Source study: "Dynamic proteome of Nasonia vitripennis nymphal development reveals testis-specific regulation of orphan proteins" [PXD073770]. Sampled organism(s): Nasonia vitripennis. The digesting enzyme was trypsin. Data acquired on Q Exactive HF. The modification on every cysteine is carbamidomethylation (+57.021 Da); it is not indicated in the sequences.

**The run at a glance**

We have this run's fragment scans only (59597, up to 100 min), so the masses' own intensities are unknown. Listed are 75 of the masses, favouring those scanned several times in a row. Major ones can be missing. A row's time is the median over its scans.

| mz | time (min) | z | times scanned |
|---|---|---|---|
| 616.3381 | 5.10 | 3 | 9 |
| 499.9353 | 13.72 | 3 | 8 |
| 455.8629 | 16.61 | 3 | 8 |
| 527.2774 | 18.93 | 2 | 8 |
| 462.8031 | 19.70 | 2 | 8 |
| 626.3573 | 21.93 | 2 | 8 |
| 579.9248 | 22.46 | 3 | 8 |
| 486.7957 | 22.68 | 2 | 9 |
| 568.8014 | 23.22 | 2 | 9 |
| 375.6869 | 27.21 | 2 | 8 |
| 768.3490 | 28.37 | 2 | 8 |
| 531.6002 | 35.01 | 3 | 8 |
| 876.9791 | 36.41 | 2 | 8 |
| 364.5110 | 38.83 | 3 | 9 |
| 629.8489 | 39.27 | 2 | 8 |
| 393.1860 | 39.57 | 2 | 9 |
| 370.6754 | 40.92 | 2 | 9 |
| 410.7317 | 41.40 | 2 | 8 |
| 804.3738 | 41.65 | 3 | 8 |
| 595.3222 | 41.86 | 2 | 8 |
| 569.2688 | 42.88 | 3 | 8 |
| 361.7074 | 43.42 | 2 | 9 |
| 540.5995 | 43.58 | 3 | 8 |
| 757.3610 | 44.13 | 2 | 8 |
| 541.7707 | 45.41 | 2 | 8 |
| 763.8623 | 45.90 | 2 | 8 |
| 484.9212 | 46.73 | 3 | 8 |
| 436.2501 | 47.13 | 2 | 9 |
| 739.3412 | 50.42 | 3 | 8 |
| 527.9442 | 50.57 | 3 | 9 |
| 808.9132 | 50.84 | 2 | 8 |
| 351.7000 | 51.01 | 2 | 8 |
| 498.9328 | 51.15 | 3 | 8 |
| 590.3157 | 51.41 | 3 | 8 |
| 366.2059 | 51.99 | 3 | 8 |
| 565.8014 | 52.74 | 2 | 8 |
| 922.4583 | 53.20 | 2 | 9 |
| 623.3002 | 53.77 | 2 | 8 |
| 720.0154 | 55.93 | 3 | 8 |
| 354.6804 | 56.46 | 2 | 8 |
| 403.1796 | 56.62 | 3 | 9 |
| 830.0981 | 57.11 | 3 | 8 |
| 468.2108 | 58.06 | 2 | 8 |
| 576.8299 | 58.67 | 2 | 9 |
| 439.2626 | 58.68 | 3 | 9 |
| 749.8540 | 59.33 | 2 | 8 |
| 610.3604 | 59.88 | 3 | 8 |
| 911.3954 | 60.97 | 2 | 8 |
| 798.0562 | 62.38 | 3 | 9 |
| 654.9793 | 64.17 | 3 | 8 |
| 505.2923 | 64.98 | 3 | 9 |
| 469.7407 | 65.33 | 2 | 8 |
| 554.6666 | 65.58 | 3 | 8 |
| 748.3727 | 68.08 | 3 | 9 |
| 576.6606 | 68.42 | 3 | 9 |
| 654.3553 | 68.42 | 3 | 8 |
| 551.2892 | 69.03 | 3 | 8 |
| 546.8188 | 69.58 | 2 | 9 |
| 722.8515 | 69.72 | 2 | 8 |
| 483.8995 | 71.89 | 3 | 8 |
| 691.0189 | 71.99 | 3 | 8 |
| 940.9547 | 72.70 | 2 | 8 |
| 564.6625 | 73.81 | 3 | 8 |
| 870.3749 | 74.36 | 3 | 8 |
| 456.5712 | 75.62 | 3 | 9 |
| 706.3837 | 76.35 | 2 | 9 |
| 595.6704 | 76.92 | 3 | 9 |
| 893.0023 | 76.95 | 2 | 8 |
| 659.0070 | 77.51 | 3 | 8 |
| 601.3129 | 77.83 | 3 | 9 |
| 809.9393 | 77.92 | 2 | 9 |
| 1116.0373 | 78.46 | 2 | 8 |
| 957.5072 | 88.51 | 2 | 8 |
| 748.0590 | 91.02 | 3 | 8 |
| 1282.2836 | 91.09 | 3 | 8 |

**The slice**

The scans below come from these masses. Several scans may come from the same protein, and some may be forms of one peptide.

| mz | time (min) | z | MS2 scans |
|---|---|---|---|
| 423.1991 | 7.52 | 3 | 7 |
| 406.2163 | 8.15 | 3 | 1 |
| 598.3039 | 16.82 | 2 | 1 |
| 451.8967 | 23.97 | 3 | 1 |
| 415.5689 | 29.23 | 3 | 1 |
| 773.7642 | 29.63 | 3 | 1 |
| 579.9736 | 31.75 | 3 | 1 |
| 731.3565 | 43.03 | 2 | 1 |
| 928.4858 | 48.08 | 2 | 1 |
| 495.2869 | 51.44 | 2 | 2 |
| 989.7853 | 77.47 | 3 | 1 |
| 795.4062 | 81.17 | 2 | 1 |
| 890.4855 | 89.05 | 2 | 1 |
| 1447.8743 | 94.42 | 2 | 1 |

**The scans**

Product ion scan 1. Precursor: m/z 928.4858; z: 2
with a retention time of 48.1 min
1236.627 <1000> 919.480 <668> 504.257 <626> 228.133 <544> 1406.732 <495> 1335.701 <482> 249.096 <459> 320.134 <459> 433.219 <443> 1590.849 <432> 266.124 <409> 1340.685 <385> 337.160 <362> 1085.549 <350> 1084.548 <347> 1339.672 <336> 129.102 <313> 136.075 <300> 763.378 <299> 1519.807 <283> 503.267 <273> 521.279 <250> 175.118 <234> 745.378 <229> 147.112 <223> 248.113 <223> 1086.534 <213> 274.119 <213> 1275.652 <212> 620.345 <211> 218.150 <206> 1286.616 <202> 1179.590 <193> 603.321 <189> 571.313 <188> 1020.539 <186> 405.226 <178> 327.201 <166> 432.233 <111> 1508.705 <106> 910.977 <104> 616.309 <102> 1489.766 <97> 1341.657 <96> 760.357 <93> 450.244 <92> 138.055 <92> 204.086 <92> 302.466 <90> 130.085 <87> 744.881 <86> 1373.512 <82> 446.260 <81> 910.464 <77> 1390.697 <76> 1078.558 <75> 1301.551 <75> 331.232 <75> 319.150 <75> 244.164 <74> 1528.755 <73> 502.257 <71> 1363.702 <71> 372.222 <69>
Candidates, best first:
- QHALAVGTTTLSTEDIAK (confidence 0.90)
Source protein: PUA domain-containing protein (100117852, A0A7M7G8K6)
Peak identities: y1-H2O (129.102) | y1-NH3 (130.085) | y1 (147.112) | y2 (218.150) | internal AVG (228.133) | b2-H2O (248.113) | b2-NH3 (249.096) | b2 (266.124) | b3-H2O (319.150) | b3-NH3 (320.134) | y3 (331.232) | b3 (337.160) | b4-H2O (432.233) | b4-NH3 (433.219) | y4 (446.260) | b4 (450.244) | b5-H2O (503.267) | b5-NH3 (504.257) | b5 (521.279) | b6-NH3 (603.321) | b6 (620.345) | y7-H2O (745.378) | y7 (763.378) | precursor-H2O 2+ (919.480) | y10 (1078.558) | y11 (1179.590) | y12 (1236.627) | y13 (1335.701) | y14 (1406.732) | b15-NH3 (1508.705) | y15 (1519.807) | y16 (1590.849)

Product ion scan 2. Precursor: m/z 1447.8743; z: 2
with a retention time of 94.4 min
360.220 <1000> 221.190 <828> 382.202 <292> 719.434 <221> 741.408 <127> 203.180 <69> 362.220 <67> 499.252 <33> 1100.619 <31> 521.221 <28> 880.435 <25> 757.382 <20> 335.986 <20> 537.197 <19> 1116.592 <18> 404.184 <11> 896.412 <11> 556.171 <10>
Candidates, best first: unassigned

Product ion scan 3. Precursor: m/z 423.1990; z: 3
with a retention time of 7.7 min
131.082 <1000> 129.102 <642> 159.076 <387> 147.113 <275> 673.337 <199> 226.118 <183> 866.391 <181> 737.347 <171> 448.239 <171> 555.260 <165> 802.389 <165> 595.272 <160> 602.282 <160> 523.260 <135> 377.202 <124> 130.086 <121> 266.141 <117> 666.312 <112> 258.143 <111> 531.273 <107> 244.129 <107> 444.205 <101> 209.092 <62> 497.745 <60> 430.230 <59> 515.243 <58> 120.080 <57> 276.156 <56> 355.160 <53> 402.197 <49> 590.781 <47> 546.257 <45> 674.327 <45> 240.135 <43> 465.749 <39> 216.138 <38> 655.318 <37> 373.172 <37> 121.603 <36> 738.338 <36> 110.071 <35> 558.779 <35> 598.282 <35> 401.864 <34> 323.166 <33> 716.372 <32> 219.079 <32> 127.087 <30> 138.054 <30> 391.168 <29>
Candidates, best first:
- ASKDAENEGFLS (confidence 0.35)
- SSQVGSSADSGSAK (confidence 0.10)
Source protein: Tetratricopeptide repeat protein 29 (A0A7M7QB89), if the peptide is right
Peak identities, taking the likeliest candidate: Imm-F (120.080) | a2 (131.082) | b2 (159.076) | b4 (402.197) | y10-H2O 2+ (546.257) | y10 2+ (555.260) | b6 (602.282) | y6 (666.312) | y8 (866.391)

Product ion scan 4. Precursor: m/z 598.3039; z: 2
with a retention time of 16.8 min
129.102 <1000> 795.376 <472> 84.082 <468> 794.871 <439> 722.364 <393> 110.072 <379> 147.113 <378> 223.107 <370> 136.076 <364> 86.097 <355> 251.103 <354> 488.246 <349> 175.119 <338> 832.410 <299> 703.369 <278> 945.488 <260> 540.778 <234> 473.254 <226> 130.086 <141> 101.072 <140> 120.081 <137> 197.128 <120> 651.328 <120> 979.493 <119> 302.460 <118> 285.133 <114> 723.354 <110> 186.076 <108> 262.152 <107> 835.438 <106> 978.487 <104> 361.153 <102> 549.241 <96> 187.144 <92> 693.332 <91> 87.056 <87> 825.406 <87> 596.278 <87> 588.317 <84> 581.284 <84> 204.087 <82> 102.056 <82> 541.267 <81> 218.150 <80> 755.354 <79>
Candidates, best first:
- SYLESKPESR (confidence 0.99)
Source protein: TFIIS N-terminal domain-containing protein (A0A7M7QK80)
Peak identities: Imm-K-NH3 (84.082) | Imm-L/I (86.097) | Imm-E (102.056) | Imm-Y (136.076) | y1 (175.119) | a2 (223.107) | b2 (251.103) | y2 (262.152) | y8 2+ (473.254) | y4 (488.246) | y6 (703.369) | y7 (832.410) | y8 (945.488)

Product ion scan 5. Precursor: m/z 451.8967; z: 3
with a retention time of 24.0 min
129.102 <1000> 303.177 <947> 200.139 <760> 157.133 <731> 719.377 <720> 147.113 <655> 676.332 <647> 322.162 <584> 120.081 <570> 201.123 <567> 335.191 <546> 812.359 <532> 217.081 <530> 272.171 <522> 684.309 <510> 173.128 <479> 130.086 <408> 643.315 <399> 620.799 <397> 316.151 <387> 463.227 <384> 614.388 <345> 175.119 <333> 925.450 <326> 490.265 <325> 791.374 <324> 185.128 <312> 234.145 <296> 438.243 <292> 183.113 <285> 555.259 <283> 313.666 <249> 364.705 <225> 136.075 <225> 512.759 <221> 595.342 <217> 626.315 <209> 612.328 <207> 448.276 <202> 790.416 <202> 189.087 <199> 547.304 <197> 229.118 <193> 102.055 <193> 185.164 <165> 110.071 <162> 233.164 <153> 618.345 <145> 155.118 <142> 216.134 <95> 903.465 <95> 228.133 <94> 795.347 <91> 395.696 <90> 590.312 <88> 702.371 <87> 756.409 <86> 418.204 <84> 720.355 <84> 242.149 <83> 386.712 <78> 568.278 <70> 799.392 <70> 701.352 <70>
Candidates, best first:
- LSEVLQEHDQR (confidence 0.99)
Source protein: Actin-related protein 2/3 complex subunit (100118079, A0A7M7M205)
Peak identities: Imm-E (102.055) | Imm-H (110.071) | a2 (173.128) | y1 (175.119) | b2-H2O (183.113) | b2 (201.123) | y2 (303.177) | internal SEV (316.151) | y3 (418.204) | y7 2+ (463.227) | y8 2+ (512.759) | y4 (555.259) | y9-H2O 2+ (568.278) | y10 2+ (620.799) | y5 (684.309) | y6 (812.359) | y7 (925.450)
Probably mixed in: GGKREDIFITSK (3+), giving y1 (147.113) | y2 (234.145) | y3 (335.191) | y4 (448.276) | y5 (595.342) | b6 (643.315) | b8 (903.465)

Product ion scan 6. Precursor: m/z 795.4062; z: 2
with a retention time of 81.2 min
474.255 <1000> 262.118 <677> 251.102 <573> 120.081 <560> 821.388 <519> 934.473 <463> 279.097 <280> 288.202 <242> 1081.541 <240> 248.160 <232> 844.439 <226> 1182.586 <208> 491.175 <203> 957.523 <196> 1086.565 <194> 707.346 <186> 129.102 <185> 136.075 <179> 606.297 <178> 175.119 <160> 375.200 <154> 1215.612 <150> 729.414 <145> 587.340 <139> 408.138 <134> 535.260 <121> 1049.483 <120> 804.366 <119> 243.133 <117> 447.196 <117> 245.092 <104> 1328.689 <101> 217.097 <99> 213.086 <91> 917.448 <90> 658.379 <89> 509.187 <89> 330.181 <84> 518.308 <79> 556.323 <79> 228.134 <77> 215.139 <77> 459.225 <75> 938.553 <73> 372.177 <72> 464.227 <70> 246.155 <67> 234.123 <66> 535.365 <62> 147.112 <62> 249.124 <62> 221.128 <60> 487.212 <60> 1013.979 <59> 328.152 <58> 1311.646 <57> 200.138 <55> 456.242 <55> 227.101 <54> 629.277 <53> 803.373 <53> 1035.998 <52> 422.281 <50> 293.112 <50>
Candidates, best first:
- FNLEELDAALPETK (confidence 0.99)
Source protein: Eukaryotic translation initiation factor 2 subunit 2 (100120982, A0A7M7IWJ0)
Peak identities: Imm-F (120.081) | y1-H2O (129.102) | y1 (147.112) | internal NL-CO (200.138) | internal LE-CO (215.139) | internal PE (227.101) | internal NL (228.134) | a2 (234.123) | internal LE (243.133) | b2-NH3 (245.092) | y2 (248.160) | b2 (262.118) | internal PET (328.152) | internal LEE (372.177) | b3 (375.200) | y4-H2O (456.242) | y4 (474.255) | b4-NH3 (487.212) | y5 (587.340) | y6 (658.379) | y7 (729.414) | y8 (844.439) | y9 (957.523) | y10 (1086.565) | y11 (1215.612) | y12 (1328.689)

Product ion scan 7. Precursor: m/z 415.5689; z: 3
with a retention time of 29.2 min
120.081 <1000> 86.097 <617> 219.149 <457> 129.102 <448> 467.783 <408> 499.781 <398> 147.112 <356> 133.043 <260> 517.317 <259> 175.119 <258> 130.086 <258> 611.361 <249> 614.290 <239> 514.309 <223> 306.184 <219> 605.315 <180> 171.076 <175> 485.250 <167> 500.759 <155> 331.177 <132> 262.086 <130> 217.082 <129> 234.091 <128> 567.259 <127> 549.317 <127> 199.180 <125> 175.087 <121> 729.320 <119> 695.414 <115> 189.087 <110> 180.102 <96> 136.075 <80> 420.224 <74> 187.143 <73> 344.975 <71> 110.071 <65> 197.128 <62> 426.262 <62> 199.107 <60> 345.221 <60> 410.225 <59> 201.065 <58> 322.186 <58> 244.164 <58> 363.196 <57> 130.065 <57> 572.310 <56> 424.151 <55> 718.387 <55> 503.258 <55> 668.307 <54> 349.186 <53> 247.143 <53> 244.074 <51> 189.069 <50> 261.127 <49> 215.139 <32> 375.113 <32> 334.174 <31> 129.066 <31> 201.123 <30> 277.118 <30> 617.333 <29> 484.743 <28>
Candidates, best first:
- FVM(ox)RPPQVVR (confidence 0.99)
Source protein: Eukaryotic translation initiation factor 2 subunit 2 (100120982, A0A7M7IWJ0)
Peak identities: Imm-F (120.081) | y1 (175.119) | a2 (219.149) | b2 (247.143) | y7 2+ (426.262) | y8-CH4SO 2+ (467.783) | y8 2+ (499.781) | y9-CH4SO 2+ (517.317) | y9 2+ (549.317) | y6 (695.414)

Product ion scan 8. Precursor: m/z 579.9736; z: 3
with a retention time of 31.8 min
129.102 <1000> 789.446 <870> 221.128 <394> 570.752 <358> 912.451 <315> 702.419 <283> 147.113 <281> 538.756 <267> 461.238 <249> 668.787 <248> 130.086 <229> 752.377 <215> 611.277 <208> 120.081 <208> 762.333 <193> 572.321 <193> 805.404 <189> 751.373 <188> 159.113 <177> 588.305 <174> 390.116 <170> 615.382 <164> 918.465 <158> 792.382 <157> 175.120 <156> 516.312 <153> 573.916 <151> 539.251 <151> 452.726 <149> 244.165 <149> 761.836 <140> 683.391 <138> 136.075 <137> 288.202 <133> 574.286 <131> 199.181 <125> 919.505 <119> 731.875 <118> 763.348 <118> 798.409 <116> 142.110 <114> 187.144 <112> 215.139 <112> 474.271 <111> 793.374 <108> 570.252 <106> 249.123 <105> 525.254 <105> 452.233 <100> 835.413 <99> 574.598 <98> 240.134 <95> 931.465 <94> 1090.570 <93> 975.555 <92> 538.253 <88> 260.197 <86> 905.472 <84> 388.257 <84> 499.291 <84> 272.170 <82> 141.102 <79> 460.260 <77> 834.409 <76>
Candidates, best first:
- KFDEKDSVSSVQQLK (confidence 0.99)
Source protein: PUA domain-containing protein (100117852, A0A7M7G8K6)
Peak identities: Imm-F (120.081) | y1-H2O (129.102) | y1-NH3 (130.086) | y1 (147.113) | y2 (260.197) | y3 (388.257) | y4-NH3 (499.291) | y4 (516.312) | precursor-NH3 3+ (574.286) | y5 (615.382) | y6 (702.419) | y13 2+ (731.875) | b6 (763.348) | y7 (789.446) | y14 2+ (805.404) | b8-H2O (931.465) | y9 (975.555) | y10 (1090.570)

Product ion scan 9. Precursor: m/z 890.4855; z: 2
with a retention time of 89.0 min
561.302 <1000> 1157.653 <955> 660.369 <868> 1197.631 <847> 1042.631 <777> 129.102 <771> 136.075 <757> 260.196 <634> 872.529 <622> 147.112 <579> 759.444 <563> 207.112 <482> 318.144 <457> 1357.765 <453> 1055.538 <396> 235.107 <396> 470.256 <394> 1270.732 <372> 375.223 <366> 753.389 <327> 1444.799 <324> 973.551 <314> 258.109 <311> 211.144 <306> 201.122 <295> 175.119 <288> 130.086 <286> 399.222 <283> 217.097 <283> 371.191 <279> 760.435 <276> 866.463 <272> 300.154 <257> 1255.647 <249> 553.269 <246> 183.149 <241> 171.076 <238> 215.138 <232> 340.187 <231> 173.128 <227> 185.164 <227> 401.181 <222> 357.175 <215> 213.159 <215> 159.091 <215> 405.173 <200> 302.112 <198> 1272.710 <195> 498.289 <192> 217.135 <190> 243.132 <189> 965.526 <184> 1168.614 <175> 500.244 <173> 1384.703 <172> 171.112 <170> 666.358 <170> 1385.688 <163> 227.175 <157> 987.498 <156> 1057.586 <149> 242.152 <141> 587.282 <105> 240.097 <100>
Candidates, best first:
- FSTSSLDGLLVVWDIK (confidence 0.90)
Source protein: Actin-related protein 2/3 complex subunit (100118079, A0A7M7M205)
Peak identities: y1-H2O (129.102) | y1-NH3 (130.086) | y1 (147.112) | Imm-W (159.091) | internal GL (171.112) | internal SL-CO (173.128) | internal LV-CO (185.164) | internal SL (201.122) | a2 (207.112) | internal LV (213.159) | b2-H2O (217.097) | internal LL (227.175) | b2 (235.107) | y2 (260.196) | internal WD (302.112) | b3-H2O (318.144) | y3 (375.223) | internal LDGL (399.222) | internal VWD (401.181) | b4-H2O (405.173) | y4 (561.302) | y5 (660.369) | y6 (759.444) | y7 (872.529) | y9 (1042.631) | y10 (1157.653) | y11 (1270.732) | y12 (1357.765) | y13 (1444.799)
Probably mixed in: DAPLESIGELAEFYVK (2+), giving y9 (1055.538) | y10 (1168.614) | y11 (1255.647) | y12 (1384.703)

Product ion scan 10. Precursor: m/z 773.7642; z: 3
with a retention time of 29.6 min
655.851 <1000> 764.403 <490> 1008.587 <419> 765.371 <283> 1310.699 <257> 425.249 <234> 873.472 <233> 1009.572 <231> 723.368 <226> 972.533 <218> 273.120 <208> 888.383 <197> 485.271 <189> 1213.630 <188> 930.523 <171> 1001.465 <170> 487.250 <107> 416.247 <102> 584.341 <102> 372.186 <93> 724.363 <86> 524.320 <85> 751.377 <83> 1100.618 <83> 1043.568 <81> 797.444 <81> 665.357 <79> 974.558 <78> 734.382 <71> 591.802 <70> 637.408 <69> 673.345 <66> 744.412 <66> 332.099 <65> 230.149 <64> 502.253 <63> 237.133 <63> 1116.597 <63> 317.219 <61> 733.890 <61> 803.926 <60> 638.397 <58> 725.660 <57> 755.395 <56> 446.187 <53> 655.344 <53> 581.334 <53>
Candidates, best first:
- SGQVLVKPAQPPGEGVETKPATK picked at isotope +1 (confidence 0.99)
Source protein: Dynactin subunit 4 (100120208, A0A7M6UPV5)
Peak identities: y2-H2O (230.149) | b3 (273.120) | b4 (372.186) | y4 (416.247) | internal KPAQ (425.249) | b5 (485.271) | b6 (584.341) | y13 2+ (655.851) | y15 2+ (755.395) | b16-NH3 2+ (764.403) | y16 2+ (803.926) | y9 (930.523) | b10 (1008.587) | y11 (1116.597) | y12 (1213.630) | y13 (1310.699)

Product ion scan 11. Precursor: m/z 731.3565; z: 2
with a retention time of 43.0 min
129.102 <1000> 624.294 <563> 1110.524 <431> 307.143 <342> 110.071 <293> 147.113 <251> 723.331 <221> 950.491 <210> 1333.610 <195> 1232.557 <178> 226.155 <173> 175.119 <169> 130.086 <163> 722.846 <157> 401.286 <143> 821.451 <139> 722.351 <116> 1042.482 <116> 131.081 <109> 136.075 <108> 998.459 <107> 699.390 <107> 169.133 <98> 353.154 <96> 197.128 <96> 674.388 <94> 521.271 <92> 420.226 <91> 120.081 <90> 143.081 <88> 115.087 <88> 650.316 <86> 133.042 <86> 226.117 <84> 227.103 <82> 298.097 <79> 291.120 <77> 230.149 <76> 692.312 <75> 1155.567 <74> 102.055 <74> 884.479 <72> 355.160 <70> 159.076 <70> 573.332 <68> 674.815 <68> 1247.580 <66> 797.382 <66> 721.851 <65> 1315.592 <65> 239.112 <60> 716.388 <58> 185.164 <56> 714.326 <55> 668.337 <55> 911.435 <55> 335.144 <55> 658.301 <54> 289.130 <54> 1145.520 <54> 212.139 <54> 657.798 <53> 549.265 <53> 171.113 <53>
Candidates, best first:
- KTSFSNFTEICK (confidence 0.99)
Source protein: Eukaryotic translation initiation factor 2 subunit 2 (100120982, A0A7M7IWJ0)
Peak identities: Imm-E (102.055) | Imm-F (120.081) | y1-H2O (129.102) | y1-NH3 (130.086) | Imm-C(cam) (133.042) | y1 (147.113) | b2-H2O (212.139) | b2 (230.149) | y2-H2O (289.130) | y2 (307.143) | y3 (420.226) | y4 (549.265) | y5 (650.316) | b11 2+ (658.301) | precursor-H2O 2+ (722.351) | precursor-NH3 2+ (722.846) | y6 (797.382) | y7 (911.435) | y8 (998.459) | b9 (1042.482) | y9 (1145.520) | b10 (1155.567) | y10 (1232.557) | b11 (1315.592) | y11 (1333.610)
Probably mixed in: NTHCEFTGDILR (2+), giving y1 (175.119) | b3 (353.154) | y3 (401.286) | y5 (573.332) | y7 (821.451) | y8 (950.491) | y9 (1110.524) | y10 (1247.580)

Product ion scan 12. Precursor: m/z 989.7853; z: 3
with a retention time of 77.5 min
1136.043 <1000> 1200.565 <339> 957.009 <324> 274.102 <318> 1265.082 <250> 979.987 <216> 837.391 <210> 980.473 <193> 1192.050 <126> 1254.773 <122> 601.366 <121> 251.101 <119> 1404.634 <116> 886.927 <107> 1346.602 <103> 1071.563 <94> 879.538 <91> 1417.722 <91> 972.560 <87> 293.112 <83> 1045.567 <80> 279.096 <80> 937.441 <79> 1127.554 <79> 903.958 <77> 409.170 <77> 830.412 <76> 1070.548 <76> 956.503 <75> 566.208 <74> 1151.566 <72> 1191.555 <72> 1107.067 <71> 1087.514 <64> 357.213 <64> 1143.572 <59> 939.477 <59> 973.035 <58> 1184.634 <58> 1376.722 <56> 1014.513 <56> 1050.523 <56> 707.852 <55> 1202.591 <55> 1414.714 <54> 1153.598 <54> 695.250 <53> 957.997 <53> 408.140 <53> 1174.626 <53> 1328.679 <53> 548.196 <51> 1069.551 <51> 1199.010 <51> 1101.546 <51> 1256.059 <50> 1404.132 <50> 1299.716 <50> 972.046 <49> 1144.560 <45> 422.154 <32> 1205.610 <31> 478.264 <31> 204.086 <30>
Candidates, best first:
- SADYEEPSQWVGSDRDYTYDELLAR picked at isotope +2 (confidence 0.90)
Source protein: Eukaryotic translation initiation factor 2 subunit 2 (100120982, A0A7M7IWJ0)
Peak identities: internal DY-CO (251.101) | b3 (274.102) | internal DY (279.096) | internal YE (293.112) | internal DYE (408.140) | internal YEE (422.154) | b5-H2O (548.196) | b5 (566.208) | y5 (601.366) | b6 (695.250) | y11 2+ (707.852) | y14 2+ (837.391) | y15 2+ (886.927) | y18 2+ (1087.514) | y19 2+ (1136.043) | y9 (1143.572) | y20-H2O 2+ (1191.555) | y20-NH3 2+ (1192.050) | y20 2+ (1200.565) | y21-H2O 2+ (1256.059) | y21 2+ (1265.082) | y22 2+ (1346.602) | y23 2+ (1404.132) | y23 2+ iso1 (1404.634) | y11 (1414.714)

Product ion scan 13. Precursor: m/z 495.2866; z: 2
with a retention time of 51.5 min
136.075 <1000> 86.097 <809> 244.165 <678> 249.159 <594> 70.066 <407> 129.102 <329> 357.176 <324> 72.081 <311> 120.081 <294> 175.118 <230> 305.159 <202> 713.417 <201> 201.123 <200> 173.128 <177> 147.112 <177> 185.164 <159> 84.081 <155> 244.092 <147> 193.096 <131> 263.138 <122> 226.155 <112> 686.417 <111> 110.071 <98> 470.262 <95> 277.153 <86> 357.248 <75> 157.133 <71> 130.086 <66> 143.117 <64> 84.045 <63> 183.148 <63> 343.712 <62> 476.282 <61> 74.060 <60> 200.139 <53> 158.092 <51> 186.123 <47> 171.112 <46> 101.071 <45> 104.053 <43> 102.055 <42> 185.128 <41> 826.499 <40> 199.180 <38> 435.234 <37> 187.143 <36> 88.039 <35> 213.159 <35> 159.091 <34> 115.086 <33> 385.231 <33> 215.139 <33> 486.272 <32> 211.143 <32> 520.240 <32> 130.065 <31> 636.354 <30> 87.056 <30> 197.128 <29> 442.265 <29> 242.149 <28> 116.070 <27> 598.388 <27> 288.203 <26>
Candidates, best first:
- YIDQIIPK (confidence 0.99)
Source protein: PUA domain-containing protein (100117852, A0A7M7G8K6)
Peak identities: Imm-P (70.066) | Imm-Q-NH3 (84.045) | Imm-K-NH3 (84.081) | Imm-L/I (86.097) | Imm-D (88.039) | Imm-Q (101.071) | y1-H2O (129.102) | y1-NH3 (130.086) | Imm-Y (136.075) | y1 (147.112) | internal IP-CO (183.148) | internal IP (211.143) | y2-H2O (226.155) | internal QI (242.149) | internal DQ (244.092) | y2 (244.165) | a2 (249.159) | b2 (277.153) | internal IDQ (357.176) | y3 (357.248) | internal IDQI (470.262) | b4 (520.240) | y5 (598.388) | y6 (713.417) | y7 (826.499)

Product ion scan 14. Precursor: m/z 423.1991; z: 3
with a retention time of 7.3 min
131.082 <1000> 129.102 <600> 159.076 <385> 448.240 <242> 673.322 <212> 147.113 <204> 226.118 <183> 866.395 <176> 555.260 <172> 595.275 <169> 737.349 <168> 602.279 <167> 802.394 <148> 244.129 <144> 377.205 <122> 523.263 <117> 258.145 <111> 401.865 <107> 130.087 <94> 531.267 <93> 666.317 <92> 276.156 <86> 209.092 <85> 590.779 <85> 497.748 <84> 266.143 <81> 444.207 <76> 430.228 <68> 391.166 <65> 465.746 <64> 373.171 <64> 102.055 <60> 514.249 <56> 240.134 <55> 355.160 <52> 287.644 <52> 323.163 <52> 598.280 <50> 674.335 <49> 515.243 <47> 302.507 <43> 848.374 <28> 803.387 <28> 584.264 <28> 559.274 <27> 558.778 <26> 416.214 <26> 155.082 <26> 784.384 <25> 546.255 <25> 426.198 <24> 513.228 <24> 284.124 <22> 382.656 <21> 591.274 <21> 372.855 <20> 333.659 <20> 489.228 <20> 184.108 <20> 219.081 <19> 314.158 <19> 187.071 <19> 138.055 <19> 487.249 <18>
Candidates, best first:
- ASKDAENEGFLS (confidence 0.40)
- AITQEEM(ox)DSVK picked at isotope +1 (confidence 0.15)
Source protein: Tetratricopeptide repeat protein 29 (A0A7M7QB89), if the peptide is right
Peak identities, taking the likeliest candidate: Imm-E (102.055) | a2 (131.082) | b2 (159.076) | internal KDAE (444.207) | y10-H2O 2+ (546.255) | y10 2+ (555.260) | b6-H2O (584.264) | b6 (602.279) | y6 (666.317) | y8-H2O (848.374) | y8 (866.395)

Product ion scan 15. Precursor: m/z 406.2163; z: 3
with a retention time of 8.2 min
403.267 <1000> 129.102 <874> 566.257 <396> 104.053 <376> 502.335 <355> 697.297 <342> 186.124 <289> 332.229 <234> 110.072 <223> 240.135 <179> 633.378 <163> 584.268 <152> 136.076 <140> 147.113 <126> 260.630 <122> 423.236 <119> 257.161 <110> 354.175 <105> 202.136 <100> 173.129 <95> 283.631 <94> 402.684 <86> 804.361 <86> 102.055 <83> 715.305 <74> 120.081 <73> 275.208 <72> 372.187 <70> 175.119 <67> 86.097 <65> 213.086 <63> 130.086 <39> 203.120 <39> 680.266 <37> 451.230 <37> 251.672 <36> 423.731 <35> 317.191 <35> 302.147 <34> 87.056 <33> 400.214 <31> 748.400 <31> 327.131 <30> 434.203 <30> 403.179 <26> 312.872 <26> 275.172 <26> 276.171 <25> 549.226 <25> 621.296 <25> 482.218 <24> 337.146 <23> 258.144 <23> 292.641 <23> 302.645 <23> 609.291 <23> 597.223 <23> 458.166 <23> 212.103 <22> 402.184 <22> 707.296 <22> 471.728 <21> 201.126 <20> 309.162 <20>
Candidates, best first:
- EKNPDMVAGKK (confidence 0.99)
Source protein: Eukaryotic translation initiation factor 2 subunit 2 (100120982, A0A7M7IWJ0)
Peak identities: Imm-N (87.056) | a1 (102.055) | Imm-M (104.053) | y1-H2O (129.102) | y1-NH3 (130.086) | y1 (147.113) | internal GK (186.124) | y4 2+ (202.136) | internal NP (212.103) | internal PD (213.086) | b2-H2O (240.135) | y5 2+ (251.672) | internal AGK (257.161) | b2 (258.144) | y2 (275.208) | b5-H2O 2+ (283.631) | b5 2+ (292.641) | y6 2+ (317.191) | internal NPD (327.131) | y3 (332.229) | b3-H2O (354.175) | b3 (372.187) | precursor-H2O 3+ (400.214) | y4 (403.267) | y8 2+ (423.236) | b8-H2O 2+ (434.203) | b4-H2O (451.230) | b9 2+ (471.728) | y5 (502.335) | b5-H2O (566.257) | b5 (584.268) | y6 (633.378) | b6-H2O (697.297) | b6 (715.305) | y7 (748.400)

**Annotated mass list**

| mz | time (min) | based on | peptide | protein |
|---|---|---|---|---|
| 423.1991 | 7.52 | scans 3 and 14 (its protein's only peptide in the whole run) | ASKDAENEGFLS (only a guess) | Tetratricopeptide repeat protein 29 (A0A7M7QB89), if the peptide is right (rests on one peptide) |
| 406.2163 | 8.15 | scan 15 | EKNPDMVAGKK | Eukaryotic translation initiation factor 2 subunit 2 (A0A7M7IWJ0) |
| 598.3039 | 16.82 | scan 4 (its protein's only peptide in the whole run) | SYLESKPESR | TFIIS N-terminal domain-containing protein (A0A7M7QK80) (rests on one peptide) |
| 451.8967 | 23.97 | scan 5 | LSEVLQEHDQR | Actin-related protein 2/3 complex subunit (A0A7M7M205) |
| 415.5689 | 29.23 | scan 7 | FVM(ox)RPPQVVR | Eukaryotic translation initiation factor 2 subunit 2 (A0A7M7IWJ0) |
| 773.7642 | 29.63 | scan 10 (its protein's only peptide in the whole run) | SGQVLVKPAQPPGEGVETKPATK picked at isotope +1 | Dynactin subunit 4 (A0A7M6UPV5) (rests on one peptide) |
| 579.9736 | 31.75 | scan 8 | KFDEKDSVSSVQQLK | PUA domain-containing protein (A0A7M7G8K6) |
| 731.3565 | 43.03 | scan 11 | KTSFSNFTEICK | Eukaryotic translation initiation factor 2 subunit 2 (A0A7M7IWJ0) |
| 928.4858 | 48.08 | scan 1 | QHALAVGTTTLSTEDIAK | PUA domain-containing protein (A0A7M7G8K6) |
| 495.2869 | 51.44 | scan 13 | YIDQIIPK | PUA domain-containing protein (A0A7M7G8K6) |
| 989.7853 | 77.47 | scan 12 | SADYEEPSQWVGSDRDYTYDELLAR picked at isotope +2 | Eukaryotic translation initiation factor 2 subunit 2 (A0A7M7IWJ0) |
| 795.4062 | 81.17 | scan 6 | FNLEELDAALPETK | Eukaryotic translation initiation factor 2 subunit 2 (A0A7M7IWJ0) |
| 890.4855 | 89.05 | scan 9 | FSTSSLDGLLVVWDIK | Actin-related protein 2/3 complex subunit (A0A7M7M205) |
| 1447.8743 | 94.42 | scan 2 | unlabelled | - |

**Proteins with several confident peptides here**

- Scans 1, 8 and 13: 3 peptides of PUA domain-containing protein (100117852, A0A7M7G8K6). These scans cover residues 4-18, 39-46 and 141-158 of its 182 residues.
- Scans 5 and 9: 2 peptides of Actin-related protein 2/3 complex subunit (100118079, A0A7M7M205). These scans cover residues 45-55 and 341-356 of its 368 residues.
- Scans 6, 7, 11, 12 and 15: 5 peptides of Eukaryotic translation initiation factor 2 subunit 2 (100120982, A0A7M7IWJ0). These scans cover residues 75-88, 149-173, 180-190, 193-202 and 207-218 of its 324 residues.